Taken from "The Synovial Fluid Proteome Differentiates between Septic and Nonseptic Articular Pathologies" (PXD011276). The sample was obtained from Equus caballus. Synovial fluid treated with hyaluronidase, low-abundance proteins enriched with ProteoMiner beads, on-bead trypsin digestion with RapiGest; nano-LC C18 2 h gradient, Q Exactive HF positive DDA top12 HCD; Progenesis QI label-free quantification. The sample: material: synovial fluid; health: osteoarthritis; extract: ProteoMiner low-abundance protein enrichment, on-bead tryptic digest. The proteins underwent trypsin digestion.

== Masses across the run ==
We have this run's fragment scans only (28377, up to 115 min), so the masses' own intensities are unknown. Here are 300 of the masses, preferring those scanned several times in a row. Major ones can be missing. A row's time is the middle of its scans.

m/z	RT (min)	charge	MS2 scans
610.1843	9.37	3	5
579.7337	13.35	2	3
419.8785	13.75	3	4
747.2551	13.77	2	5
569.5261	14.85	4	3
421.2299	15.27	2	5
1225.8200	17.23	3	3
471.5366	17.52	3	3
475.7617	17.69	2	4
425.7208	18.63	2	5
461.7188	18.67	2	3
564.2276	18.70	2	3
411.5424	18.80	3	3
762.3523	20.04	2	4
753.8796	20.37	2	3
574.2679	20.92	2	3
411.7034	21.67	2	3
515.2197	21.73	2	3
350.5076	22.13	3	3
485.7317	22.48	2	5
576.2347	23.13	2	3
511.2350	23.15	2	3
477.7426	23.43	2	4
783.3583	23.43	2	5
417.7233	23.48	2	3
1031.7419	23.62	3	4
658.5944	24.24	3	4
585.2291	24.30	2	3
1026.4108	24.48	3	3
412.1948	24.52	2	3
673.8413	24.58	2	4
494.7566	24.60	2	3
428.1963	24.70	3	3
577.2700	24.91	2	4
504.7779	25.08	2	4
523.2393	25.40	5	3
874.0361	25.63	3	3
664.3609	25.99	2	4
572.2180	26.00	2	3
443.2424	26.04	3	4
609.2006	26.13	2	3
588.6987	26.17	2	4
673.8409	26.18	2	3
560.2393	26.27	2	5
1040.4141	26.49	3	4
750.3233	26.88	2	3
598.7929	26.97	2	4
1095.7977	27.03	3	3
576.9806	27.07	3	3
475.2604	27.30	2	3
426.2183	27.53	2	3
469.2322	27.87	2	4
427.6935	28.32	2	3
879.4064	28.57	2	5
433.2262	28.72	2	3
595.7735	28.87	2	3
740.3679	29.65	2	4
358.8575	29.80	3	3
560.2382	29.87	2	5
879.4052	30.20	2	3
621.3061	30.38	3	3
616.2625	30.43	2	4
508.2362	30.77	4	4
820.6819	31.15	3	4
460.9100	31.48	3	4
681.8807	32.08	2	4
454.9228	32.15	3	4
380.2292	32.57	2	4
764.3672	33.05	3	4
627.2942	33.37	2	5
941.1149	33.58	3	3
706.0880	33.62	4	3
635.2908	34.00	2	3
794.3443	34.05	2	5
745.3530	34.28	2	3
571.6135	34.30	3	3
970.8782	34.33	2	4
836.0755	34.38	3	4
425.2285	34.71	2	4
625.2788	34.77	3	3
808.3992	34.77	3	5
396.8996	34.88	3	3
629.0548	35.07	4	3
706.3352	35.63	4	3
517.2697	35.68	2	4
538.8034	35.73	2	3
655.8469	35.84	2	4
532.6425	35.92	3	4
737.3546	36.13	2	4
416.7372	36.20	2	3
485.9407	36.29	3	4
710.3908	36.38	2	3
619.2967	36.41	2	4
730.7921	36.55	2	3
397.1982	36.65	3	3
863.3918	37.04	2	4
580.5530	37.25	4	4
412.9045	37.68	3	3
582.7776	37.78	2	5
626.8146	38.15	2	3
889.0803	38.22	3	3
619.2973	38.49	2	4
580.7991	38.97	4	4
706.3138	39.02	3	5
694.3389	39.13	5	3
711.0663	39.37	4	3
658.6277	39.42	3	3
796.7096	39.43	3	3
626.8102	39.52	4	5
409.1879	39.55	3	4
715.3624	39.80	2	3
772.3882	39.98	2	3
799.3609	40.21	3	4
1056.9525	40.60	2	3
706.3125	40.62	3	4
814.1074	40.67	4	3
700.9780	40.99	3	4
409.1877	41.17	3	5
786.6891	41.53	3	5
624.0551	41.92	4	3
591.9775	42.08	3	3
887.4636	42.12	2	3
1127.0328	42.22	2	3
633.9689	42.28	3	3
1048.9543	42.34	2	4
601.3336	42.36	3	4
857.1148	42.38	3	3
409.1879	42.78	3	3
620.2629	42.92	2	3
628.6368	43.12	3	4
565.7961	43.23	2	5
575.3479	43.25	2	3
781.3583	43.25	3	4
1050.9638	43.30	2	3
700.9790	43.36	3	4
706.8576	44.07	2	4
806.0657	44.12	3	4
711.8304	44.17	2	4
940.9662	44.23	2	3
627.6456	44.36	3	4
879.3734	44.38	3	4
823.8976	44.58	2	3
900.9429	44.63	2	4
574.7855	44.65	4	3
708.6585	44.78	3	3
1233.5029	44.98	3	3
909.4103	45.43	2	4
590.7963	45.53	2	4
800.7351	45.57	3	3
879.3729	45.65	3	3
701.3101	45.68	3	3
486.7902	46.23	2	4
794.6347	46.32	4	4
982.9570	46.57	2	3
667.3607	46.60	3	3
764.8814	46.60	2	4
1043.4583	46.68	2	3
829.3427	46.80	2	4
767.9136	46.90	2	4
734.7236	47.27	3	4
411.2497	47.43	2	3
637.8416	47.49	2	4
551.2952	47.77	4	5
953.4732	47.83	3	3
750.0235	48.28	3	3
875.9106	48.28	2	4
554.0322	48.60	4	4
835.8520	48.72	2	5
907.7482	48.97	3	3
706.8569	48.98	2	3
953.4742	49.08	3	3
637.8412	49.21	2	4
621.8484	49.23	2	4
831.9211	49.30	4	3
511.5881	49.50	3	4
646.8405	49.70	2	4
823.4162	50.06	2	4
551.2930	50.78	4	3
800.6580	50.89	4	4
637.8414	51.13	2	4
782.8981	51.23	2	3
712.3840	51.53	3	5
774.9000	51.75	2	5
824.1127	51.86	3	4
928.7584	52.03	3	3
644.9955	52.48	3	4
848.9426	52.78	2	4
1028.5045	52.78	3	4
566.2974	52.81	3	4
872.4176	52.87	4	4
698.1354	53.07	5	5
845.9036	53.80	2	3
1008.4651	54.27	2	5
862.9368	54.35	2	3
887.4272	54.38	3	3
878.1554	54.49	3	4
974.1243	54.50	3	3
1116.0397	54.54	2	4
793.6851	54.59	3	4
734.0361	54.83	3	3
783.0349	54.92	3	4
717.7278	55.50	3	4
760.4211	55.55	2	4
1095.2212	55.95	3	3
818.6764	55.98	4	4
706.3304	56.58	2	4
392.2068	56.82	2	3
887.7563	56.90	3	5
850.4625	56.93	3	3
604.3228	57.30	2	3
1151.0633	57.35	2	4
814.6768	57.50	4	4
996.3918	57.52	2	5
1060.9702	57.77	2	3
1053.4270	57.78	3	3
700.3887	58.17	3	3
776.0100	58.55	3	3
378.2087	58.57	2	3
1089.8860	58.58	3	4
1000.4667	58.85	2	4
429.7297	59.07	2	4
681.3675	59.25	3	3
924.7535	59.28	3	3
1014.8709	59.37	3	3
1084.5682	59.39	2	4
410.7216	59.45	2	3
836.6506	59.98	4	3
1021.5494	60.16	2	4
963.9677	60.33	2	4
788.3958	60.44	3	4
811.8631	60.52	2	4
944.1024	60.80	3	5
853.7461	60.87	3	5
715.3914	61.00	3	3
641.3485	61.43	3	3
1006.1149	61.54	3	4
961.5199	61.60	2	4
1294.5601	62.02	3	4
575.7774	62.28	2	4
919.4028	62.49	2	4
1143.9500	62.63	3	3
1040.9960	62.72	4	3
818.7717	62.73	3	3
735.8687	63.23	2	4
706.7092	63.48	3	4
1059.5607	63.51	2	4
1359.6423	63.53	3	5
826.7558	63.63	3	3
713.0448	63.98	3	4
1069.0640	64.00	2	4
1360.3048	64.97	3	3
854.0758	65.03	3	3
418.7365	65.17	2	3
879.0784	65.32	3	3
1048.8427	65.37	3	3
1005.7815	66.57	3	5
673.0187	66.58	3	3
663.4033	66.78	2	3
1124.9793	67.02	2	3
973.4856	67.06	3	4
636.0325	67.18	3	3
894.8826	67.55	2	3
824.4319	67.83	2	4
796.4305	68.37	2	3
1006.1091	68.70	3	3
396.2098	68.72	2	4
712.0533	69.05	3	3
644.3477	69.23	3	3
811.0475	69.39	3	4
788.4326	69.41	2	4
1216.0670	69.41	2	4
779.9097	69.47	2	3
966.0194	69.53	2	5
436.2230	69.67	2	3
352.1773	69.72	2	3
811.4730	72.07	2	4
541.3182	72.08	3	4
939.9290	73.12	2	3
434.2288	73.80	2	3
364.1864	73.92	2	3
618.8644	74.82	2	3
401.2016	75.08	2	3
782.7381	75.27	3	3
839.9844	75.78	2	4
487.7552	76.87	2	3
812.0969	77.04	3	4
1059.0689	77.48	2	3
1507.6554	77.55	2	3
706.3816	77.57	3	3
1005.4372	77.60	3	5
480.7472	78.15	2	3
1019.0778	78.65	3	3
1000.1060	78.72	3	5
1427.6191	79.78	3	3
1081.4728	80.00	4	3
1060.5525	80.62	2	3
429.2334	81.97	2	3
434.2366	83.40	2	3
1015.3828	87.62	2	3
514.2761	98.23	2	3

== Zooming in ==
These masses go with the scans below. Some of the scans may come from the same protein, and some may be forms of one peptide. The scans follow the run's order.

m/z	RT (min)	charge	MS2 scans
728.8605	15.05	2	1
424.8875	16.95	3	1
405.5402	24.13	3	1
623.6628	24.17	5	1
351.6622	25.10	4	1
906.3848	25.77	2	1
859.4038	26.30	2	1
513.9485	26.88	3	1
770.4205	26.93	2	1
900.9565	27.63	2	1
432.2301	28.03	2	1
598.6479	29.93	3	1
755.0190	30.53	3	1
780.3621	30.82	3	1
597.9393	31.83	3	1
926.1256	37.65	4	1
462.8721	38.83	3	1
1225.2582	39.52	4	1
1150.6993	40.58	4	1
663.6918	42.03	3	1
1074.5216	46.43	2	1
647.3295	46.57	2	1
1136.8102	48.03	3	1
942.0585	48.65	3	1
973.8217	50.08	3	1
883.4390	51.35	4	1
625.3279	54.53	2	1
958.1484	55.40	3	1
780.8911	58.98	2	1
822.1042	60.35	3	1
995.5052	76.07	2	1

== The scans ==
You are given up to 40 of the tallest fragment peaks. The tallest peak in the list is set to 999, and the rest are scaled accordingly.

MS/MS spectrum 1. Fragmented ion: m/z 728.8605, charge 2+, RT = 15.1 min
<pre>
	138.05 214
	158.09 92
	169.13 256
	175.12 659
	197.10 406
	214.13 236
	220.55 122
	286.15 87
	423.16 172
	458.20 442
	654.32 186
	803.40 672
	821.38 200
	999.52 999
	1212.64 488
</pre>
Matched peaks:
y1 +R: 175.12
y7: 803.40
y9 +PV: 999.52
y11 +GR: 1212.64
b4: 458.20
b6 +PV: 654.32
y1-NH3: 158.09
y2-NH3: 286.15
b8-NH3: 821.38
GR internal: 214.13
Best hit: EDGRPVPSSTQQR, probability 0.90
Source protein: Basement membrane-specific heparan sulfate proteoglycan core protein (HSPG2, F7DMY7)

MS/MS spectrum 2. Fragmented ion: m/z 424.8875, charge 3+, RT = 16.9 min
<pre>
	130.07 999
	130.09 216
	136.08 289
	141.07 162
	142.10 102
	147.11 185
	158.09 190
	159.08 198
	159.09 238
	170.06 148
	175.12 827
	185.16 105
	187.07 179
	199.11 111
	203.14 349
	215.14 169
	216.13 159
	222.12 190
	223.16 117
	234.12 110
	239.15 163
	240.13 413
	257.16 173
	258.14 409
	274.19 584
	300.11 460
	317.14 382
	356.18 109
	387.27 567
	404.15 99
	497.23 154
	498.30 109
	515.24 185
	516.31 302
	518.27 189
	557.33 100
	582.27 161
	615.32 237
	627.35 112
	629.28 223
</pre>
Matched peaks:
y1 +R: 175.12
y2 +V: 274.19
y3 +I: 387.27
y4 +E: 516.31
b2 +C(+57.02)R: 317.14
b4 +PT: 515.24
b5 +N: 629.28
y1-NH3: 158.09
y2-NH3: 257.16
y4-H2O: 498.30
y5-NH3: 627.35
b2-NH3: 300.11
b4-H2O: 497.23
PT internal: 199.11
Best hit: C(+57.02)RPTNQEIVR, probability 0.99
Source protein: Basement membrane-specific heparan sulfate proteoglycan core protein (HSPG2, F7DMY7)

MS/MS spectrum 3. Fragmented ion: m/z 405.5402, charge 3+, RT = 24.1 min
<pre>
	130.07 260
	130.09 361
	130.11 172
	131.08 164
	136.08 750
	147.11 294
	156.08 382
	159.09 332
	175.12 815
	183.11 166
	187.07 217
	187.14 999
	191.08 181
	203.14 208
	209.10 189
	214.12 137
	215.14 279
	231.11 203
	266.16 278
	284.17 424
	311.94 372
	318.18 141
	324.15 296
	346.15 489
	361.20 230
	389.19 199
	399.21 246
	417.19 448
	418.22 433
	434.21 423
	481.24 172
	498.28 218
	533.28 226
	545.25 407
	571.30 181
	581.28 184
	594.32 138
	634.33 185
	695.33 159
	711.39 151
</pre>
Matched peaks:
y1 +K: 147.11
y2 +H: 284.17
y4 +TW: 571.30
b3 +(-17.03)-QPH: 346.15
b4 +A: 417.19
b5 +Q: 545.25
y1-NH3: 130.09
y2-H2O: 266.16
b2-H2O: 191.08
a4: 389.19
PHAQ internal: 434.21
PHAQV internal: 533.28
PHAQVT internal: 634.33
Imm-W: 159.09
Best hit: (-17.03)-QPHAQVTWHK, probability 0.99
Source protein: Basement membrane-specific heparan sulfate proteoglycan core protein (HSPG2, F7DMY7)

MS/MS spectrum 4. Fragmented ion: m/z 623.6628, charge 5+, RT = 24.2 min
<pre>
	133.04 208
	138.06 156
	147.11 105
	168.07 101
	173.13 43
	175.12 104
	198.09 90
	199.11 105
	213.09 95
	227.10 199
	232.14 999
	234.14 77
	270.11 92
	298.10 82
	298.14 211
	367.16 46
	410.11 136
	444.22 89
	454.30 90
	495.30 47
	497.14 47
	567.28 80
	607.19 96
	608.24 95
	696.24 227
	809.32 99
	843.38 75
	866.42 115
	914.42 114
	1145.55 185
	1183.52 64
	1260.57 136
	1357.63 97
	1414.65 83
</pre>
Matched peaks:
y1 +R: 175.12
y2 +G: 232.14
y4 +PD: 444.22
y10: 1145.55
y11 +D: 1260.57
y12 +P: 1357.63
y13 +G: 1414.65
b3 +C(+39.99)EH: 410.11
b4 +S: 497.14
b6 +QA: 696.24
b7 +L: 809.32
b5-H2O: 607.19
PE-CO internal: 199.11
PD internal: 213.09
PE internal: 227.10
GPD internal: 270.11
HC(+57.02) internal: 298.10
PEA internal: 298.14
Imm-C(cam): 133.04
Best hit: C(+39.99)EHSQALHC(+57.02)HPEAC(+57.02)GPDATC(+57.02)VNRPDGR, probability 0.40
Source protein: Basement membrane-specific heparan sulfate proteoglycan core protein (HSPG2, F7DMY7), if the peptide is right

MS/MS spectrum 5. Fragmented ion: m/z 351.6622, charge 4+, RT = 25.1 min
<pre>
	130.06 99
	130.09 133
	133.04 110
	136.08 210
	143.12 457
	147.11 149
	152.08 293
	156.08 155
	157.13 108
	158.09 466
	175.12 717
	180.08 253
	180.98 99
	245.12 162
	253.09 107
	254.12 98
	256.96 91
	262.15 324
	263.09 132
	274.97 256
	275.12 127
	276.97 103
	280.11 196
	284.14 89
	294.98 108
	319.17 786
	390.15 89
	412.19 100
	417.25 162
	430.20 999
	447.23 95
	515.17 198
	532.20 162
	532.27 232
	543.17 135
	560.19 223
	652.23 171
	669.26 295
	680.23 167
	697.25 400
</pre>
Matched peaks:
y1 +R: 175.12
y2 +S: 262.15
y3 +G: 319.17
y4 +Q: 447.23
b4: 560.19
b5 +H: 697.25
y1-NH3: 158.09
y2-NH3: 245.12
y4-NH3: 430.20
a1: 133.04
a2: 280.11
a4: 532.20
a5: 669.26
DH internal: 253.09
HH internal: 275.12
DHH internal: 390.15
Best hit: C(+57.02)FDHHFLQGSR, probability 0.99
Source protein: Coagulation factor XIII B chain (F13B, A0A9L0S2P1)

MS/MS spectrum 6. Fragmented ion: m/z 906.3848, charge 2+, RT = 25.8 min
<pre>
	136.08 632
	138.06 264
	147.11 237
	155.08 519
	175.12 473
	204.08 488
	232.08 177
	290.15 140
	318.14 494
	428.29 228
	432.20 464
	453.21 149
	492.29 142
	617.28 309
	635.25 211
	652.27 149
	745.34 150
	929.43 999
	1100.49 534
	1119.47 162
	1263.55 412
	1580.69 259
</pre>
Matched peaks:
y1 +R: 175.12
y3 +PC(+57.02): 432.20
y5 +GQ: 617.28
y6 +Q: 745.34
y8 +PS: 929.43
y10 +GN: 1100.49
y11 +Y: 1263.55
y14 +PGY: 1580.69
b2 +C(+57.02)A: 232.08
a2: 204.08
PG internal: 155.08
PGY internal: 318.14
PGYYGN internal: 652.27
Imm-Y: 136.08
Best hit: C(+57.02)APGYYGNPSQGQPC(+57.02)R, probability 0.99
Source protein: Basement membrane-specific heparan sulfate proteoglycan core protein (HSPG2, F7DMY7)

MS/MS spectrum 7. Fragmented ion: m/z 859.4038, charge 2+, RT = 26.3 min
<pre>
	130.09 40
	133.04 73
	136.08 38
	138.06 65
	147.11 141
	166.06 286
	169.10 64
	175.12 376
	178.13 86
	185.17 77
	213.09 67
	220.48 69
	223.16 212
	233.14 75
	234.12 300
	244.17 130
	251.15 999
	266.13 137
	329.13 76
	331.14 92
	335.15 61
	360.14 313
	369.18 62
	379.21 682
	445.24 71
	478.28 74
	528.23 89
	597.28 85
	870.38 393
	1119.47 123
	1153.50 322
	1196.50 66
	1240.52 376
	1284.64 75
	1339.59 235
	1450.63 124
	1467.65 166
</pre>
Matched peaks:
y1 +R: 175.12
y2 +C(+57.02): 335.15
y4 +YV: 597.28
y7 +SGE: 870.38
y10 +PAD: 1153.50
y11 +S: 1240.52
y12 +V: 1339.59
y13 +Q: 1467.65
b2 +LH: 251.15
b3 +Q: 379.21
b4 +V: 478.28
y13-NH3: 1450.63
b2-H2O: 233.14
a2: 223.16
PA internal: 169.10
HQ internal: 266.13
Imm-C(cam): 133.04
Imm-Y: 136.08
Best hit: LHQVSPADSGEYVC(+57.02)R, probability 0.99
Source protein: Basement membrane-specific heparan sulfate proteoglycan core protein (HSPG2, F7DMY7)

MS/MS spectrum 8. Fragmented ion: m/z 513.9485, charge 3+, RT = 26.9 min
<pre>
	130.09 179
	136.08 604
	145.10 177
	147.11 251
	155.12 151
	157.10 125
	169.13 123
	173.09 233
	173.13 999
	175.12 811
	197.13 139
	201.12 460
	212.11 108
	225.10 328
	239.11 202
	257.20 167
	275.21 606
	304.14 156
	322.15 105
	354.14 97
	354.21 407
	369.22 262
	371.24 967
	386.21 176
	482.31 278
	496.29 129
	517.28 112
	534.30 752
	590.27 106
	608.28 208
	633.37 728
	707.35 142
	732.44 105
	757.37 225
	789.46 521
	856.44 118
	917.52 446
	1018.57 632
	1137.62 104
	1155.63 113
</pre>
Matched peaks:
y1 +R: 175.12
y3 +PV: 371.24
y4 +Y: 534.30
y5 +V: 633.37
y6 +V: 732.44
y7 +G: 789.46
y8 +Q: 917.52
y9 +T: 1018.57
y10 +H: 1155.63
b2 +LS: 201.12
y3-NH3: 354.21
y4-NH3: 517.28
y10-H2O: 1137.62
a2: 173.13
GV internal: 157.10
PV-CO internal: 169.13
PV internal: 197.13
SH internal: 225.10
HT internal: 239.11
PSH-H2O internal: 304.14
PSH internal: 322.15
TQGV internal: 386.21
PSHTQG internal: 608.28
Imm-Y: 136.08
Best hit: LSPSHTQGVVYPVR, probability 0.99
Source protein: Basement membrane-specific heparan sulfate proteoglycan core protein (HSPG2, F7DMY7)

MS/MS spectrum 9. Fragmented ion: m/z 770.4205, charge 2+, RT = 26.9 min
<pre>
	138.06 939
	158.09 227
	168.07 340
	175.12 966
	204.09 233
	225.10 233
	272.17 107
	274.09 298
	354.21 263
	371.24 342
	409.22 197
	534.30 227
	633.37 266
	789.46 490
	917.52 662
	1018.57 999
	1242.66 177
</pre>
Same neutral mass as scan 8, at another charge and at about the same time. Shared peaks include scan 8's y1, y3, y4, y5, y7, y8 and y9.
Matched peaks:
y1 +R: 175.12
y3 +PV: 371.24
y4 +Y: 534.30
y5 +V: 633.37
y7 +GV: 789.46
y8 +Q: 917.52
y9 +T: 1018.57
y11 +SH: 1242.66
y1-NH3: 158.09
y3-NH3: 354.21
SH internal: 225.10
Best hit: LSPSHTQGVVYPVR, probability 0.99
Source protein: Basement membrane-specific heparan sulfate proteoglycan core protein (HSPG2, F7DMY7)

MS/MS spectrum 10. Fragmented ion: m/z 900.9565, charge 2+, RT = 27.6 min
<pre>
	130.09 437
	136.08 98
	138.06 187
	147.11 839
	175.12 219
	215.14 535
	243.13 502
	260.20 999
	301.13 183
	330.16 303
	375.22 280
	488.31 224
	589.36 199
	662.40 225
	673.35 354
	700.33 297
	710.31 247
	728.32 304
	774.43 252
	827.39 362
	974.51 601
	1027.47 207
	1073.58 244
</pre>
Matched peaks:
y1 +K: 147.11
y2 +L: 260.20
y3 +D: 375.22
y4 +L: 488.31
y5 +T: 589.36
y7 +GQ: 774.43
y9 +AE: 974.51
y10 +V: 1073.58
b2 +IE: 243.13
b3 +S: 330.16
b7: 728.32
b8 +V: 827.39
b10 +AE: 1027.47
y1-NH3: 130.09
b7-H2O: 710.31
a2: 215.14
a7: 700.33
Best hit: IESSSSHVAEGQTLDLK, probability 0.99
Source protein: Basement membrane-specific heparan sulfate proteoglycan core protein (HSPG2, F7DMY7)

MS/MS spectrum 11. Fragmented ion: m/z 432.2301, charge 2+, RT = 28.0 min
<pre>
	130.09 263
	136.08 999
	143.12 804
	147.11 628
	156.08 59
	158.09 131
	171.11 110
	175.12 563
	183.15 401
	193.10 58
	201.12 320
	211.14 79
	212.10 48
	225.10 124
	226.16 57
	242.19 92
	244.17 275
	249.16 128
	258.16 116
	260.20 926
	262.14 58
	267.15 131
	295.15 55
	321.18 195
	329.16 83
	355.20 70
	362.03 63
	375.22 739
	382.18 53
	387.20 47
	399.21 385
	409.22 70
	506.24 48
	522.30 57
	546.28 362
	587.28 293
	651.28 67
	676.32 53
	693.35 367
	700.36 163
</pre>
Matched peaks:
y1 +R: 175.12
y3 +SH: 399.21
y4 +F: 546.28
y5 +F: 693.35
b2 +GI: 171.11
y1-NH3: 158.09
y2-NH3: 295.15
y3-NH3: 382.18
y5-NH3: 676.32
a2: 143.12
Best hit: GIFFSHR, probability 0.75
Source protein: Tryptophan--tRNA ligase, cytoplasmic (WARS1, A0A9L0R368), if the peptide is right

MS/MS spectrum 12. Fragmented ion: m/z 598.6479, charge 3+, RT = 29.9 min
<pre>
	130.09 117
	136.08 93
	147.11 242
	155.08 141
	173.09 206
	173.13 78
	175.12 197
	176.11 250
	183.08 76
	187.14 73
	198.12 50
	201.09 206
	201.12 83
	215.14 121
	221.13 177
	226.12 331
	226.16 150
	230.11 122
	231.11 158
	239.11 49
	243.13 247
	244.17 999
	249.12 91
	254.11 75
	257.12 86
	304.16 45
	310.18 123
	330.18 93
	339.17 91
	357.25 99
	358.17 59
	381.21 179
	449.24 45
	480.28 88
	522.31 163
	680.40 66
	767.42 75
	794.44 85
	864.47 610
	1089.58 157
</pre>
Matched peaks:
y1 +R: 175.12
y4 +PLH: 522.31
y7 +GST: 767.42
y8 +P: 864.47
y10 +PQ: 1089.58
b2 +FT: 249.12
b4 +VT: 449.24
b2-H2O: 231.11
b3-H2O: 330.18
a2: 221.13
TQQ internal: 358.17
Best hit: FTVTQQPQPGSTPLHR, probability 0.90
Source protein: Basement membrane-specific heparan sulfate proteoglycan core protein (HSPG2, F7DMY7)
Apparently also in the isolation window: EAAENSLVAYK [z=2] - y1 147.11, b2 201.09, y2 310.18, y3 381.21, y4 480.28, y6 680.40, y7 794.44

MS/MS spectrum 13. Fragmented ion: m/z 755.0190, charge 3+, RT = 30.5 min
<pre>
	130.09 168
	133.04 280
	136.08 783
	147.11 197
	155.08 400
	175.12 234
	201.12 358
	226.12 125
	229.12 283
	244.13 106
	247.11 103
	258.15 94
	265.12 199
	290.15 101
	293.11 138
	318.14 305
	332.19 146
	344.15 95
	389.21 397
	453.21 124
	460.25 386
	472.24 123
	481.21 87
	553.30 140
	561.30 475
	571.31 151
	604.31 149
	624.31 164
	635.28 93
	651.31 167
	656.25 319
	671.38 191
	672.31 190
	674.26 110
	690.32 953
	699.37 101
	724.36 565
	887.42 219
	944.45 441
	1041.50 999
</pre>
Matched peaks:
y1 +K: 147.11
y3 +GQ: 332.19
y4 +G: 389.21
y5 +A: 460.25
y6 +T: 561.30
y7 +Y: 724.36
y8 +Y: 887.42
y9 +G: 944.45
y10 +P: 1041.50
b2 +VE: 229.12
b3 +D: 344.15
b4 +K: 472.24
b5 +V: 571.31
b6 +Q: 699.37
y1-NH3: 130.09
y2-NH3: 258.15
b5-H2O: 553.30
a2: 201.12
a6: 671.38
PG internal: 155.08
APG internal: 226.12
DK internal: 244.13
YT-H2O internal: 247.11
YT internal: 265.12
YE internal: 293.11
PGY internal: 318.14
PGYY internal: 481.21
Imm-C(cam): 133.04
Imm-Y: 136.08
Best hit: VEDKVQYEC(+57.02)APGYYTAGGQK, probability 0.99
Source protein: Coagulation factor XIII B chain (F13B, A0A9L0S2P1)

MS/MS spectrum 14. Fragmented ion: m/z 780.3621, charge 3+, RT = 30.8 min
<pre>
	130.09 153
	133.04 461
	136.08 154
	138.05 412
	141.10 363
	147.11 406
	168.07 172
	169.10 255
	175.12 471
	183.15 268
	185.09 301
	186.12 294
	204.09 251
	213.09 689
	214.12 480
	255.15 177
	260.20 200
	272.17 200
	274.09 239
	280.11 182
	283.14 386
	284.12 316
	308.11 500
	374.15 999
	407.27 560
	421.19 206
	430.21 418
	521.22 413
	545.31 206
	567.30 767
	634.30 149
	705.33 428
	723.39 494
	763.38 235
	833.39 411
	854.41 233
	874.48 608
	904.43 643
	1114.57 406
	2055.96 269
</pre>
Matched peaks:
y1 +R: 175.12
y2 +P: 272.17
y5 +SVS: 545.31
y6 +C(+57.02): 705.33
y7 +Q: 833.39
y8 +A: 904.43
y10 +PL: 1114.57
y18: 2055.96
b2 +AP: 169.10
b3 +D: 284.12
y2-NH3: 255.15
a2: 141.10
Imm-C(cam): 133.04
Best hit: APDPC(+57.02)RPSPC(+57.02)SPLAQC(+57.02)SVSPR, probability 0.90
Source protein: Stabilin-1 (STAB1, A0A9L0RZV9)

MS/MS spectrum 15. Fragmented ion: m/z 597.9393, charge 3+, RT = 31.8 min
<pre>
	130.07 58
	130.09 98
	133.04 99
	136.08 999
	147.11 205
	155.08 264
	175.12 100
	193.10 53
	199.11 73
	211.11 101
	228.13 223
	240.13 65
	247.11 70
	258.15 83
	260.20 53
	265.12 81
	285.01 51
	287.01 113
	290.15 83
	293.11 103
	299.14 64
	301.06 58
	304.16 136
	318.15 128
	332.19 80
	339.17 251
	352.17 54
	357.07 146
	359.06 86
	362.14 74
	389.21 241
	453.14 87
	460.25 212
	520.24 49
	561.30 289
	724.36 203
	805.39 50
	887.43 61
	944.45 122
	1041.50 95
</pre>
Relative to scan 13, this peptide measures about 471.24 Da lighter. Shared peaks include that scan's y3, y4, y5, y6, y7, y8, y9 and y10. Moved by the same mass: that scan's b6 to 228.13 (b2 here).
Matched peaks:
y1 +K: 147.11
y3 +GQ: 332.19
y4 +G: 389.21
y5 +A: 460.25
y6 +T: 561.30
y7 +Y: 724.36
y8 +Y: 887.43
y9 +G: 944.45
y10 +P: 1041.50
b2 +VQ: 228.13
b4 +YE: 520.24
y1-NH3: 130.09
y2-NH3: 258.15
b2-NH3: 211.11
PG internal: 155.08
YT-H2O internal: 247.11
YT internal: 265.12
YE internal: 293.11
PGY internal: 318.15
YEC(+57.02) internal: 453.14
Imm-C(cam): 133.04
Imm-Y: 136.08
Best hit: VQYEC(+57.02)APGYYTAGGQK, probability 0.99
Source protein: Coagulation factor XIII B chain (F13B, A0A9L0S2P1)

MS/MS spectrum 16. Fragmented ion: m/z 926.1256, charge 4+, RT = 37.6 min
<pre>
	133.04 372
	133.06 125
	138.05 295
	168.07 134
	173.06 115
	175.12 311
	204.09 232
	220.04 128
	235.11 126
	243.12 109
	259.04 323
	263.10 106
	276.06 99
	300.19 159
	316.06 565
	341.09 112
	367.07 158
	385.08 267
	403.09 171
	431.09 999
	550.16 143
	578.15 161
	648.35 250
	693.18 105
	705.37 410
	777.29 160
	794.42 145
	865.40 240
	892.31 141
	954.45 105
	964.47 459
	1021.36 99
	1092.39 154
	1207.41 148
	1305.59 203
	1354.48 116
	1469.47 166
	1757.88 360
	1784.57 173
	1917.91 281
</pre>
Matched peaks:
y1 +R: 175.12
y5: 648.35
y6 +G: 705.37
y7 +C(+57.02): 865.40
y8 +V: 964.47
y11 +PED: 1305.59
y15: 1757.88
y16 +C(+57.02): 1917.91
b2 +C(+39.99)D: 259.04
b3 +G: 316.06
b4 +D: 431.09
b5 +F: 578.15
b6 +D: 693.18
b12: 1469.47
b15 +EAD: 1784.57
a4: 403.09
a5: 550.16
DG internal: 173.06
DF-CO internal: 235.11
DF internal: 263.10
DC(+57.02) internal: 276.06
Imm-C(cam): 133.04
Best hit: C(+39.99)DGDFDC(+57.02)EDRTDEADC(+57.02)PAKRPEDVC(+57.02)GPTQFR, probability 0.40
Source protein: Basement membrane-specific heparan sulfate proteoglycan core protein (HSPG2, F7DMY7), if the peptide is right

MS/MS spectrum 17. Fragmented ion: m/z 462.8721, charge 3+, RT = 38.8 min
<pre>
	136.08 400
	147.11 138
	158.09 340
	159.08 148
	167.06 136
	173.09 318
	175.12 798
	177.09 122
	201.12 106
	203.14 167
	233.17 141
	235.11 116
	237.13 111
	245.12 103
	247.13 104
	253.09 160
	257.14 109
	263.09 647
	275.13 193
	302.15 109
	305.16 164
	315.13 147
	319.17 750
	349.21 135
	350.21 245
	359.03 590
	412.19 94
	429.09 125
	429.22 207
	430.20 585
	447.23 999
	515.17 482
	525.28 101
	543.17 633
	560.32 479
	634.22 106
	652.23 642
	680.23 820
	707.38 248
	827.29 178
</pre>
Relative to scan 5, this peptide measures about 17.03 Da lighter. Recurring here: scan 5's y1, y3 and y4. Shifted by that mass: scan 5's b4 to 543.17, b5 to 680.23.
Matched peaks:
y1 +R: 175.12
y3 +GS: 319.17
y4 +Q: 447.23
y5 +L: 560.32
y6 +F: 707.38
b4: 543.17
b5 +H: 680.23
b6 +F: 827.29
y1-NH3: 158.09
y2-NH3: 245.12
y3-NH3: 302.15
y4-H2O: 429.22
y4-NH3: 430.20
a2: 263.09
a4: 515.17
a5: 652.23
HH-CO internal: 247.13
DH internal: 253.09
HH internal: 275.13
Best hit: C(+39.99)FDHHFLQGSR, probability 0.70
Source protein: Coagulation factor XIII B chain (F13B, A0A9L0S2P1), if the peptide is right

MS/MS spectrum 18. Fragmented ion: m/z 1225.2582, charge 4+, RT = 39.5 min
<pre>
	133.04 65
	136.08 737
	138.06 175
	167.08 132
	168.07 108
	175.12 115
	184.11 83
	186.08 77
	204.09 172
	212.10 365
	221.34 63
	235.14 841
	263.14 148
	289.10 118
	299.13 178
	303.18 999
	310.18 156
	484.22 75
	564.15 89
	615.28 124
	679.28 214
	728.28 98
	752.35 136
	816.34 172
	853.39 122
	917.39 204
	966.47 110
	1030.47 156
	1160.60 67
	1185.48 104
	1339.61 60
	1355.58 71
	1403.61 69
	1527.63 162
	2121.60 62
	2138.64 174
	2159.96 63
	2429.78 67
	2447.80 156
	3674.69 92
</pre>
Matched peaks: none
Best hit: no reliable match

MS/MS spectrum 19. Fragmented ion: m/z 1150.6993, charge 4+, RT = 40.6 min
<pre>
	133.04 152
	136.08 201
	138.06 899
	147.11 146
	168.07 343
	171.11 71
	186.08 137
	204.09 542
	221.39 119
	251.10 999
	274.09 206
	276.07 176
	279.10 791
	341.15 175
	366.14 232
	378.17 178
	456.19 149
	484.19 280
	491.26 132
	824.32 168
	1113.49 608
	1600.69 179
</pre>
Matched peaks:
y1 +K: 147.11
y4 +C(+57.02)AL: 491.26
y10: 1113.49
y14: 1600.69
b2 +DY: 279.10
b3 +V: 378.17
a2: 251.10
C(+57.02)D internal: 276.07
EPN internal: 341.15
TPPC(+57.02) internal: 456.19
PPC(+57.02)E internal: 484.19
Imm-C(cam): 133.04
Imm-Y: 136.08
Best hit: DYVC(+57.02)DGQEDC(+57.02)KDGSDELDC(+57.02)GPTPPC(+57.02)EPNEFPC(+57.02)GNGHC(+57.02)ALK, probability 0.60
Source protein: Basement membrane-specific heparan sulfate proteoglycan core protein (HSPG2, F7DMY7), if the peptide is right

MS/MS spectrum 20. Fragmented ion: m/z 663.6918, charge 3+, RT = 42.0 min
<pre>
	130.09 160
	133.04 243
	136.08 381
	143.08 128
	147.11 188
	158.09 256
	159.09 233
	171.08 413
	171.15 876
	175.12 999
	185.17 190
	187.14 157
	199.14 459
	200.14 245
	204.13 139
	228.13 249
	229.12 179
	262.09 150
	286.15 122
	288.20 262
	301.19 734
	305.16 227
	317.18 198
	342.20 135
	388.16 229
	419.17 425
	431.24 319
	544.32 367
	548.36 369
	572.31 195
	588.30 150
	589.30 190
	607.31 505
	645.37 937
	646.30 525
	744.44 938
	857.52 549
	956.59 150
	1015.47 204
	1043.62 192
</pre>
Matched peaks:
y1 +R: 175.12
y3 +QQ: 431.24
y4 +I: 544.32
y5 +T: 645.37
y6 +V: 744.44
y7 +L: 857.52
y8 +V: 956.59
y9 +S: 1043.62
b2 +VV: 199.14
y1-NH3: 158.09
y2-NH3: 286.15
b11-H2O: 1015.47
a2: 171.15
Best hit: VVSSSGTQEASVLVTIQQR, probability 0.99
Source protein: Basement membrane-specific heparan sulfate proteoglycan core protein (HSPG2, F7DMY7)

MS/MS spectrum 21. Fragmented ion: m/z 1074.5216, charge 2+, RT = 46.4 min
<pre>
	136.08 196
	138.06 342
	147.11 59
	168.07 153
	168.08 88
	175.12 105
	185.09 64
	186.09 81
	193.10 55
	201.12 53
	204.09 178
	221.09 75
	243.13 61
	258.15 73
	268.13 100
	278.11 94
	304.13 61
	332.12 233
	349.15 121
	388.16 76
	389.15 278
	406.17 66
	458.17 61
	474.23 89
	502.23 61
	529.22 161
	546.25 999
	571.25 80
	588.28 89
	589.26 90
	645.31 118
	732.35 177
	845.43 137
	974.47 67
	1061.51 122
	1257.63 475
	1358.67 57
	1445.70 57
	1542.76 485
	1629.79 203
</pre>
Matched peaks:
y1 +R: 175.12
y4 +PC(+57.02)N: 546.25
y5 +V: 645.31
y6 +S: 732.35
y7 +L: 845.43
y8 +E: 974.47
y9 +S: 1061.51
y11 +PV: 1257.63
y12 +T: 1358.67
y13 +S: 1445.70
y14 +P: 1542.76
y15 +S: 1629.79
b2 +QG: 186.09
b3 +Y: 349.15
b4 +G: 406.17
y4-NH3: 529.22
b2-H2O: 168.08
b3-NH3: 332.12
b4-H2O: 388.16
b4-NH3: 389.15
b5-NH3: 502.23
b6-H2O: 588.28
b6-NH3: 589.26
SP internal: 185.09
GY-CO internal: 193.10
LS internal: 201.12
GY internal: 221.09
EL internal: 243.13
GLS internal: 258.15
GYG internal: 278.11
Imm-Y: 136.08
Best hit: QGYGLSPSTPVSELSVPC(+57.02)NR, probability 0.99
Source protein: Coagulation factor XIII B chain (F13B, A0A9L0S2P1)

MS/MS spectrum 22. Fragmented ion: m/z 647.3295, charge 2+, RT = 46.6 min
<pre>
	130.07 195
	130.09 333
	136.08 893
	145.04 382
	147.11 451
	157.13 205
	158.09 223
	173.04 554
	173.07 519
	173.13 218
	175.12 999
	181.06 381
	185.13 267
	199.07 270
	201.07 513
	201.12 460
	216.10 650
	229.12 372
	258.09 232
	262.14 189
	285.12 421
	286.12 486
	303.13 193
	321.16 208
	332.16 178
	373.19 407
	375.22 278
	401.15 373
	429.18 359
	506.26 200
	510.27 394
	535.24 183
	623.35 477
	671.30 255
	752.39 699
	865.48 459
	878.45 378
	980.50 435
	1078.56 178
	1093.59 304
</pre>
Matched peaks:
y1 +K: 147.11
y2 +D: 262.14
y3 +L: 375.22
y4 +M: 506.26
y7 +MIQ: 878.45
y9 +SI: 1078.56
b2 +SQ: 216.10
b3 +S: 303.13
y1-NH3: 130.09
b2-NH3: 199.07
b3-H2O: 285.12
SIM internal: 332.16
MIQ internal: 373.19
Best hit: SQSIMIQMLDK, probability 0.99
Source protein: Platelet-derived growth factor receptor-like protein (PDGFRL, F6WLV4)

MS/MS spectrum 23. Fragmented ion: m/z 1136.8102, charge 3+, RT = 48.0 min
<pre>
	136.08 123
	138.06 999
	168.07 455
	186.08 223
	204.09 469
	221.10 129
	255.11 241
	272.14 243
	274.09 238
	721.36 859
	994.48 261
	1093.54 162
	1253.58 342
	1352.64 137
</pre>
Matched peaks:
y7: 721.36
y9 +C(+57.02)L: 994.48
y10 +V: 1093.54
y11 +C(+57.02): 1253.58
y12 +V: 1352.64
b2 +DR: 272.14
b2-NH3: 255.11
Imm-Y: 136.08
Best hit: DRPC(+57.02)QNGGQC(+57.02)QDSESSSYVC(+57.02)VC(+57.02)LPGFTGSR, probability 0.60
Source protein: Basement membrane-specific heparan sulfate proteoglycan core protein (HSPG2, F7DMY7), if the peptide is right

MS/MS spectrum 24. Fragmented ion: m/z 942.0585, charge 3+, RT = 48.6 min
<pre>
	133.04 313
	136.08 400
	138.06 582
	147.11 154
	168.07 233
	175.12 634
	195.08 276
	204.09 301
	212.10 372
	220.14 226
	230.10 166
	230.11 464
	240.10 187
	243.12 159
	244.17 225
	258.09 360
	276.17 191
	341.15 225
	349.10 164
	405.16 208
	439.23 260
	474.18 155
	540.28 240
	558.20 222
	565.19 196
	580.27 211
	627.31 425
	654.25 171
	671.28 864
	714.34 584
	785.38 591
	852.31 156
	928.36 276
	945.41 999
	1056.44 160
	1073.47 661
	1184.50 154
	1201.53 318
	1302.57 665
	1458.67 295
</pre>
Matched peaks:
y1 +R: 175.12
y2 +T: 276.17
y3 +Y: 439.23
y4 +T: 540.28
y5 +S: 627.31
y6 +S: 714.34
y7 +A: 785.38
y8 +C(+57.02): 945.41
y9 +Q: 1073.47
y10 +Q: 1201.53
y11 +T: 1302.57
y13 +GV: 1458.67
b2 +NP: 212.10
b3 +E: 341.15
b5 +GC(+57.02): 558.20
b6 +L: 671.28
b8 +PC(+57.02): 928.36
y9-NH3: 1056.44
y10-NH3: 1184.50
b2-NH3: 195.08
b6-NH3: 654.25
PC(+57.02)-CO internal: 230.10
TQ internal: 230.11
PC(+57.02) internal: 258.09
C(+57.02)MG internal: 349.10
PC(+57.02)F internal: 405.16
PC(+57.02)FC(+57.02) internal: 565.19
Imm-C(cam): 133.04
Imm-Y: 136.08
Best hit: NPEGC(+57.02)LPC(+57.02)FC(+57.02)MGVTQQC(+57.02)ASSTYTR, probability 0.99
Source protein: Basement membrane-specific heparan sulfate proteoglycan core protein (HSPG2, F7DMY7)

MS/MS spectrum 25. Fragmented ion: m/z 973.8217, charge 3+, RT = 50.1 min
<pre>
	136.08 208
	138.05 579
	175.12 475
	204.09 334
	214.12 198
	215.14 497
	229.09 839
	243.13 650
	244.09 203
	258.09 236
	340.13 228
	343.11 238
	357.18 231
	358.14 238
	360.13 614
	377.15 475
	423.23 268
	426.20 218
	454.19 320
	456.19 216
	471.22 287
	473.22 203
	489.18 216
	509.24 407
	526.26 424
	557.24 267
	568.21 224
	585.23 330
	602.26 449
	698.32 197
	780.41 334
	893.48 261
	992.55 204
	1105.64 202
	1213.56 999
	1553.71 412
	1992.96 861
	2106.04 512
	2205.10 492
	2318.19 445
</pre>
Matched peaks:
y1 +R: 175.12
y11: 1213.56
y14 +PQD: 1553.71
y18: 1992.96
y19 +L: 2106.04
y20 +V: 2205.10
y21 +L: 2318.19
b2 +LE: 243.13
b3 +N: 357.18
b4 +N: 471.22
b5 +M: 602.26
b4-NH3: 454.19
b5-NH3: 585.23
b6-NH3: 698.32
a2: 215.14
NN internal: 229.09
EN internal: 244.09
ENN-H2O internal: 340.13
ENN internal: 358.14
NNM internal: 360.13
NNML internal: 473.22
ENNM internal: 489.18
Imm-Y: 136.08
Best hit: LENNMLVLPSVRPQDAGTYVC(+57.02)TATNR, probability 0.90
Source protein: Basement membrane-specific heparan sulfate proteoglycan core protein (HSPG2, F7DMY7)

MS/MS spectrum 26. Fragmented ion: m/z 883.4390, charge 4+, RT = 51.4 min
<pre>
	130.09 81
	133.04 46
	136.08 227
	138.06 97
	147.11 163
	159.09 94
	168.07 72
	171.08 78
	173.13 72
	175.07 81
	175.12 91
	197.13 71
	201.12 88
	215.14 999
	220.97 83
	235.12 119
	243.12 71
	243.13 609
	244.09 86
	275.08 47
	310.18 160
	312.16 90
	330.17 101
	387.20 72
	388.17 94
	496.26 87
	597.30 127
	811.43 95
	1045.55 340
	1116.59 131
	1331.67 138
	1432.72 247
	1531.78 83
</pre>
Matched peaks:
y1 +K: 147.11
y2 +Y: 310.18
y3 +W: 496.26
y4 +T: 597.30
y6 +TI: 811.43
y8 +PH: 1045.55
y9 +A: 1116.59
y11 +SQ: 1331.67
y12 +T: 1432.72
y13 +V: 1531.78
b2 +IE: 243.13
b3 +S: 330.17
y1-NH3: 130.09
b3-H2O: 312.16
a2: 215.14
SL-CO internal: 173.13
SS internal: 175.07
SL internal: 201.12
PH internal: 235.12
NC(+57.02) internal: 275.08
LNC(+57.02) internal: 388.17
Imm-C(cam): 133.04
Imm-Y: 136.08
Imm-W: 159.09
Best hit: IESSSSSLANGHTLDLNC(+57.02)LVTSQAPHTITWYK, probability 0.90
Source protein: Basement membrane-specific heparan sulfate proteoglycan core protein (HSPG2, F7DMY7)

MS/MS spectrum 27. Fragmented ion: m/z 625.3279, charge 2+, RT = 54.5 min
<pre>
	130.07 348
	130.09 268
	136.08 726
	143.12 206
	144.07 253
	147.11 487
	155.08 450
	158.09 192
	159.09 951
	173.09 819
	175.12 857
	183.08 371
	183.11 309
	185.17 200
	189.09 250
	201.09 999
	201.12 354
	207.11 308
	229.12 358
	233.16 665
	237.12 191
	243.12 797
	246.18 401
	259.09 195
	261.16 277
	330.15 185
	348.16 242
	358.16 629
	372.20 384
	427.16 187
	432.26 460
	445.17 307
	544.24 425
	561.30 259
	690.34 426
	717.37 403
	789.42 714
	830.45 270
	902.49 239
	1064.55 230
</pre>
Matched peaks:
y1 +K: 147.11
y2 +V: 246.18
y3 +W: 432.26
y4 +E: 561.30
y5 +E: 690.34
y6 +V: 789.42
y7 +I: 902.49
b2 +EA: 201.09
b3 +F: 348.16
y1-NH3: 130.09
b2-H2O: 183.08
b3-H2O: 330.15
a2: 173.09
VE-CO internal: 201.12
VE internal: 229.12
FI-CO internal: 233.16
EE internal: 259.09
FI internal: 261.16
VEE internal: 358.16
EEW-H2O internal: 427.16
EEW internal: 445.17
VEEW internal: 544.24
Imm-W: 159.09
Best hit: EAFIVEEWVK, probability 0.99
Source protein: Coatomer subunit beta' (COPB2, A0A3Q2HN97)

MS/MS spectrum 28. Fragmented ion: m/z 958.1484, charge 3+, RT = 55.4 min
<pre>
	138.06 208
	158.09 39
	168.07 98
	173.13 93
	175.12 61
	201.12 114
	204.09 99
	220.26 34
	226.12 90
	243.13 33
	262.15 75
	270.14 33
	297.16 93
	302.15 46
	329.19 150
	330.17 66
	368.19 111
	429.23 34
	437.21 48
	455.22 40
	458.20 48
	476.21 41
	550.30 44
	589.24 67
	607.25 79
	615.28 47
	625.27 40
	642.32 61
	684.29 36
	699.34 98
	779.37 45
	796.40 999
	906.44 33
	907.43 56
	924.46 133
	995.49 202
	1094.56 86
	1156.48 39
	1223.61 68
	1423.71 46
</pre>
Matched peaks:
y1 +R: 175.12
y3 +GP: 329.19
y6 +PSE: 642.32
y7 +G: 699.34
y8 +P: 796.40
y9 +Q: 924.46
y10 +A: 995.49
y11 +V: 1094.56
y12 +E: 1223.61
y14 +SL: 1423.71
b6: 625.27
y1-NH3: 158.09
y8-NH3: 779.37
y9-H2O: 906.44
y9-NH3: 907.43
b3-H2O: 302.15
b5-H2O: 476.21
b6-H2O: 607.25
SI-CO internal: 173.13
SI internal: 201.12
PQ internal: 226.12
LE internal: 243.13
PQA internal: 297.16
SLE internal: 330.17
PQAA internal: 368.19
VSLE internal: 429.23
PQAAS internal: 455.22
Best hit: ATFSSMPQAASISAVSLEVAQPGPSEGPR, probability 0.90
Source protein: Basement membrane-specific heparan sulfate proteoglycan core protein (HSPG2, F7DMY7)

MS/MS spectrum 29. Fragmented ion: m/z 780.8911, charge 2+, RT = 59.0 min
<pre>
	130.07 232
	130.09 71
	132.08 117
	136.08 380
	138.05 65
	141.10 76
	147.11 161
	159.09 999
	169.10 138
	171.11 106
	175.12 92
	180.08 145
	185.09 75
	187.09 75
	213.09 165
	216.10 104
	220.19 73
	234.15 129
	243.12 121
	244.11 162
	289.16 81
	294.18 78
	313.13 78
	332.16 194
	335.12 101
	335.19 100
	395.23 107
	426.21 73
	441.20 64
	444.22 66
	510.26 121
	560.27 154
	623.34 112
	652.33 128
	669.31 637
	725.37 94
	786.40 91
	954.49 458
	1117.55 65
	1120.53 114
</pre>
Matched peaks:
y1 +K: 147.11
y2 +F: 294.18
y3 +T: 395.23
y4 +D: 510.26
y5 +L: 623.34
y6 +Y: 786.40
y8 +PA: 954.49
y9 +Y: 1117.55
b2 +IG: 171.11
b4 +WS: 444.22
y1-NH3: 130.09
b4-H2O: 426.21
PA-CO internal: 141.10
PA internal: 169.10
GW internal: 244.11
YPA internal: 332.16
PAYLD internal: 560.27
Imm-Y: 136.08
Imm-W: 159.09
Best hit: IGWSYPAYLDTFK, probability 0.99
Source protein: Platelet-derived growth factor receptor-like protein (PDGFRL, F6WLV4)

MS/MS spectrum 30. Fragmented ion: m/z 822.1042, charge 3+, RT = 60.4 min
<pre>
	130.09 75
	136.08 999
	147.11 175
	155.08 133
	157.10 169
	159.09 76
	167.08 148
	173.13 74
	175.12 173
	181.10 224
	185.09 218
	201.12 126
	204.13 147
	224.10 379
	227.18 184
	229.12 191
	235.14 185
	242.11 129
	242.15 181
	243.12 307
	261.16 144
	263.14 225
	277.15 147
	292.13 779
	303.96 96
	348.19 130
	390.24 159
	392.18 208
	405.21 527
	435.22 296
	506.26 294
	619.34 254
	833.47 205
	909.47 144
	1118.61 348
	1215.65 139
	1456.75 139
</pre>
Matched peaks:
y1 +K: 147.11
y2 +N: 261.16
y3 +S: 348.19
y4 +S: 435.22
y5 +A: 506.26
y6 +L: 619.34
y8 +TI: 833.47
y11 +PST: 1118.61
y12 +P: 1215.65
y15 +PSG: 1456.75
b2 +YQ: 292.13
b3 +L: 405.21
b7: 909.47
y1-NH3: 130.09
GP internal: 155.08
PS-CO internal: 157.10
PS-H2O internal: 167.08
PS internal: 185.09
VE-CO internal: 201.12
PSG-H2O internal: 224.10
LL internal: 227.18
VE internal: 229.12
YV-CO internal: 235.14
PSG internal: 242.11
QL internal: 242.15
YV internal: 263.14
LY internal: 277.15
LLY internal: 390.24
YVE internal: 392.18
Imm-Y: 136.08
Best hit: YQLLYVEVPSGPPSTTILASSNK, probability 0.99
Source protein: Platelet-derived growth factor receptor-like protein (PDGFRL, F6WLV4)

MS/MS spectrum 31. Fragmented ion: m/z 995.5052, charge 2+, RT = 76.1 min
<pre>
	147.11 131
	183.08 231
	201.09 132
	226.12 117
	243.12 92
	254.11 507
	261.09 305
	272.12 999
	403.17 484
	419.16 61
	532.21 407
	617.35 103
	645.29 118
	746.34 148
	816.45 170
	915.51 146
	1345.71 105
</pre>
Matched peaks:
y1 +K: 147.11
y5: 617.35
y7 +AQ: 816.45
y8 +V: 915.51
y12: 1345.71
b2 +(+42.01)-AS: 201.09
b3 +A: 272.12
b4 +M: 403.17
b5 +E: 532.21
b6 +L: 645.29
b7 +T: 746.34
b2-H2O: 183.08
b3-H2O: 254.11
ME internal: 261.09
SAME internal: 419.16
Best hit: (+42.01)-ASAMELTSEIVAQEELVK, probability 0.99
Source protein: Tryptophan--tRNA ligase, cytoplasmic (WARS1, A0A9L0R368)

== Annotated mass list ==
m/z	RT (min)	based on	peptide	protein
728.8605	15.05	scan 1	EDGRPVPSSTQQR	HSPG2
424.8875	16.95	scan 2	C(+57.02)RPTNQEIVR	HSPG2
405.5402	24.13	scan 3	(-17.03)-QPHAQVTWHK	HSPG2
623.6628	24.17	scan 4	C(+39.99)EHSQALHC(+57.02)HPEAC(+57.02)GPDATC(+57.02)VNRPDGR (only a guess)	HSPG2, if the peptide is right
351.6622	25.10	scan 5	C(+57.02)FDHHFLQGSR	F13B
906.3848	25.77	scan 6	C(+57.02)APGYYGNPSQGQPC(+57.02)R	HSPG2
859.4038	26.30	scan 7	LHQVSPADSGEYVC(+57.02)R	HSPG2
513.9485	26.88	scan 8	LSPSHTQGVVYPVR	HSPG2
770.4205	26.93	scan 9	LSPSHTQGVVYPVR	HSPG2
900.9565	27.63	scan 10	IESSSSHVAEGQTLDLK	HSPG2
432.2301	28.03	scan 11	GIFFSHR (uncertain)	WARS1, if the peptide is right
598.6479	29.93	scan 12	FTVTQQPQPGSTPLHR	HSPG2
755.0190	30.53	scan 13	VEDKVQYEC(+57.02)APGYYTAGGQK	F13B
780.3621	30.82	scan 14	APDPC(+57.02)RPSPC(+57.02)SPLAQC(+57.02)SVSPR	STAB1
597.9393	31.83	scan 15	VQYEC(+57.02)APGYYTAGGQK	F13B
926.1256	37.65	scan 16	C(+39.99)DGDFDC(+57.02)EDRTDEADC(+57.02)PAKRPEDVC(+57.02)GPTQFR (only a guess)	HSPG2, if the peptide is right
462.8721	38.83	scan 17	C(+39.99)FDHHFLQGSR (uncertain)	F13B, if the peptide is right
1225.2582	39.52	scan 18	unassigned	-
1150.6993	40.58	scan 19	DYVC(+57.02)DGQEDC(+57.02)KDGSDELDC(+57.02)GPTPPC(+57.02)EPNEFPC(+57.02)GNGHC(+57.02)ALK (uncertain)	HSPG2, if the peptide is right
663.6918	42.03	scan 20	VVSSSGTQEASVLVTIQQR	HSPG2
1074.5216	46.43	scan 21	QGYGLSPSTPVSELSVPC(+57.02)NR	F13B
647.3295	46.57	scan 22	SQSIMIQMLDK	PDGFRL
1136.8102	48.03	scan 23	DRPC(+57.02)QNGGQC(+57.02)QDSESSSYVC(+57.02)VC(+57.02)LPGFTGSR (uncertain)	HSPG2, if the peptide is right
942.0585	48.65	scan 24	NPEGC(+57.02)LPC(+57.02)FC(+57.02)MGVTQQC(+57.02)ASSTYTR	HSPG2
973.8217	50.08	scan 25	LENNMLVLPSVRPQDAGTYVC(+57.02)TATNR	HSPG2
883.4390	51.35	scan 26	IESSSSSLANGHTLDLNC(+57.02)LVTSQAPHTITWYK	HSPG2
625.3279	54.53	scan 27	EAFIVEEWVK	COPB2
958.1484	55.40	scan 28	ATFSSMPQAASISAVSLEVAQPGPSEGPR	HSPG2
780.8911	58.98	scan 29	IGWSYPAYLDTFK	PDGFRL
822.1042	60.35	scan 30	YQLLYVEVPSGPPSTTILASSNK	PDGFRL
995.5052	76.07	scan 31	(+42.01)-ASAMELTSEIVAQEELVK	WARS1

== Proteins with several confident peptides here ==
- Scans 1, 2, 3, 6, 7, 8, 9, 10, 12, 20, 24, 25, 26 and 28: 13 peptides of Basement membrane-specific heparan sulfate proteoglycan core protein (HSPG2, F7DMY7). These scans cover residues 891-900, 1033-1048, 1271-1286, 1340-1363, 1517-1545, 1735-1747, 2184-2200, 2233-2247, 2540-2604, 2986-2995 and 3655-3680 of its 4425 residues. Scans 4, 16, 19 and 23 may belong here too.
- Scans 5, 13, 15 and 21: 4 peptides of Coagulation factor XIII B chain (F13B, A0A9L0S2P1). These scans cover residues 226-245, 543-562 and 608-618 of its 727 residues. Scan 17 may belong here too.
- Scans 22, 29 and 30: 3 peptides of Platelet-derived growth factor receptor-like protein (PDGFRL, F6WLV4). These scans cover residues 64-74, 101-113 and 260-282 of its 375 residues.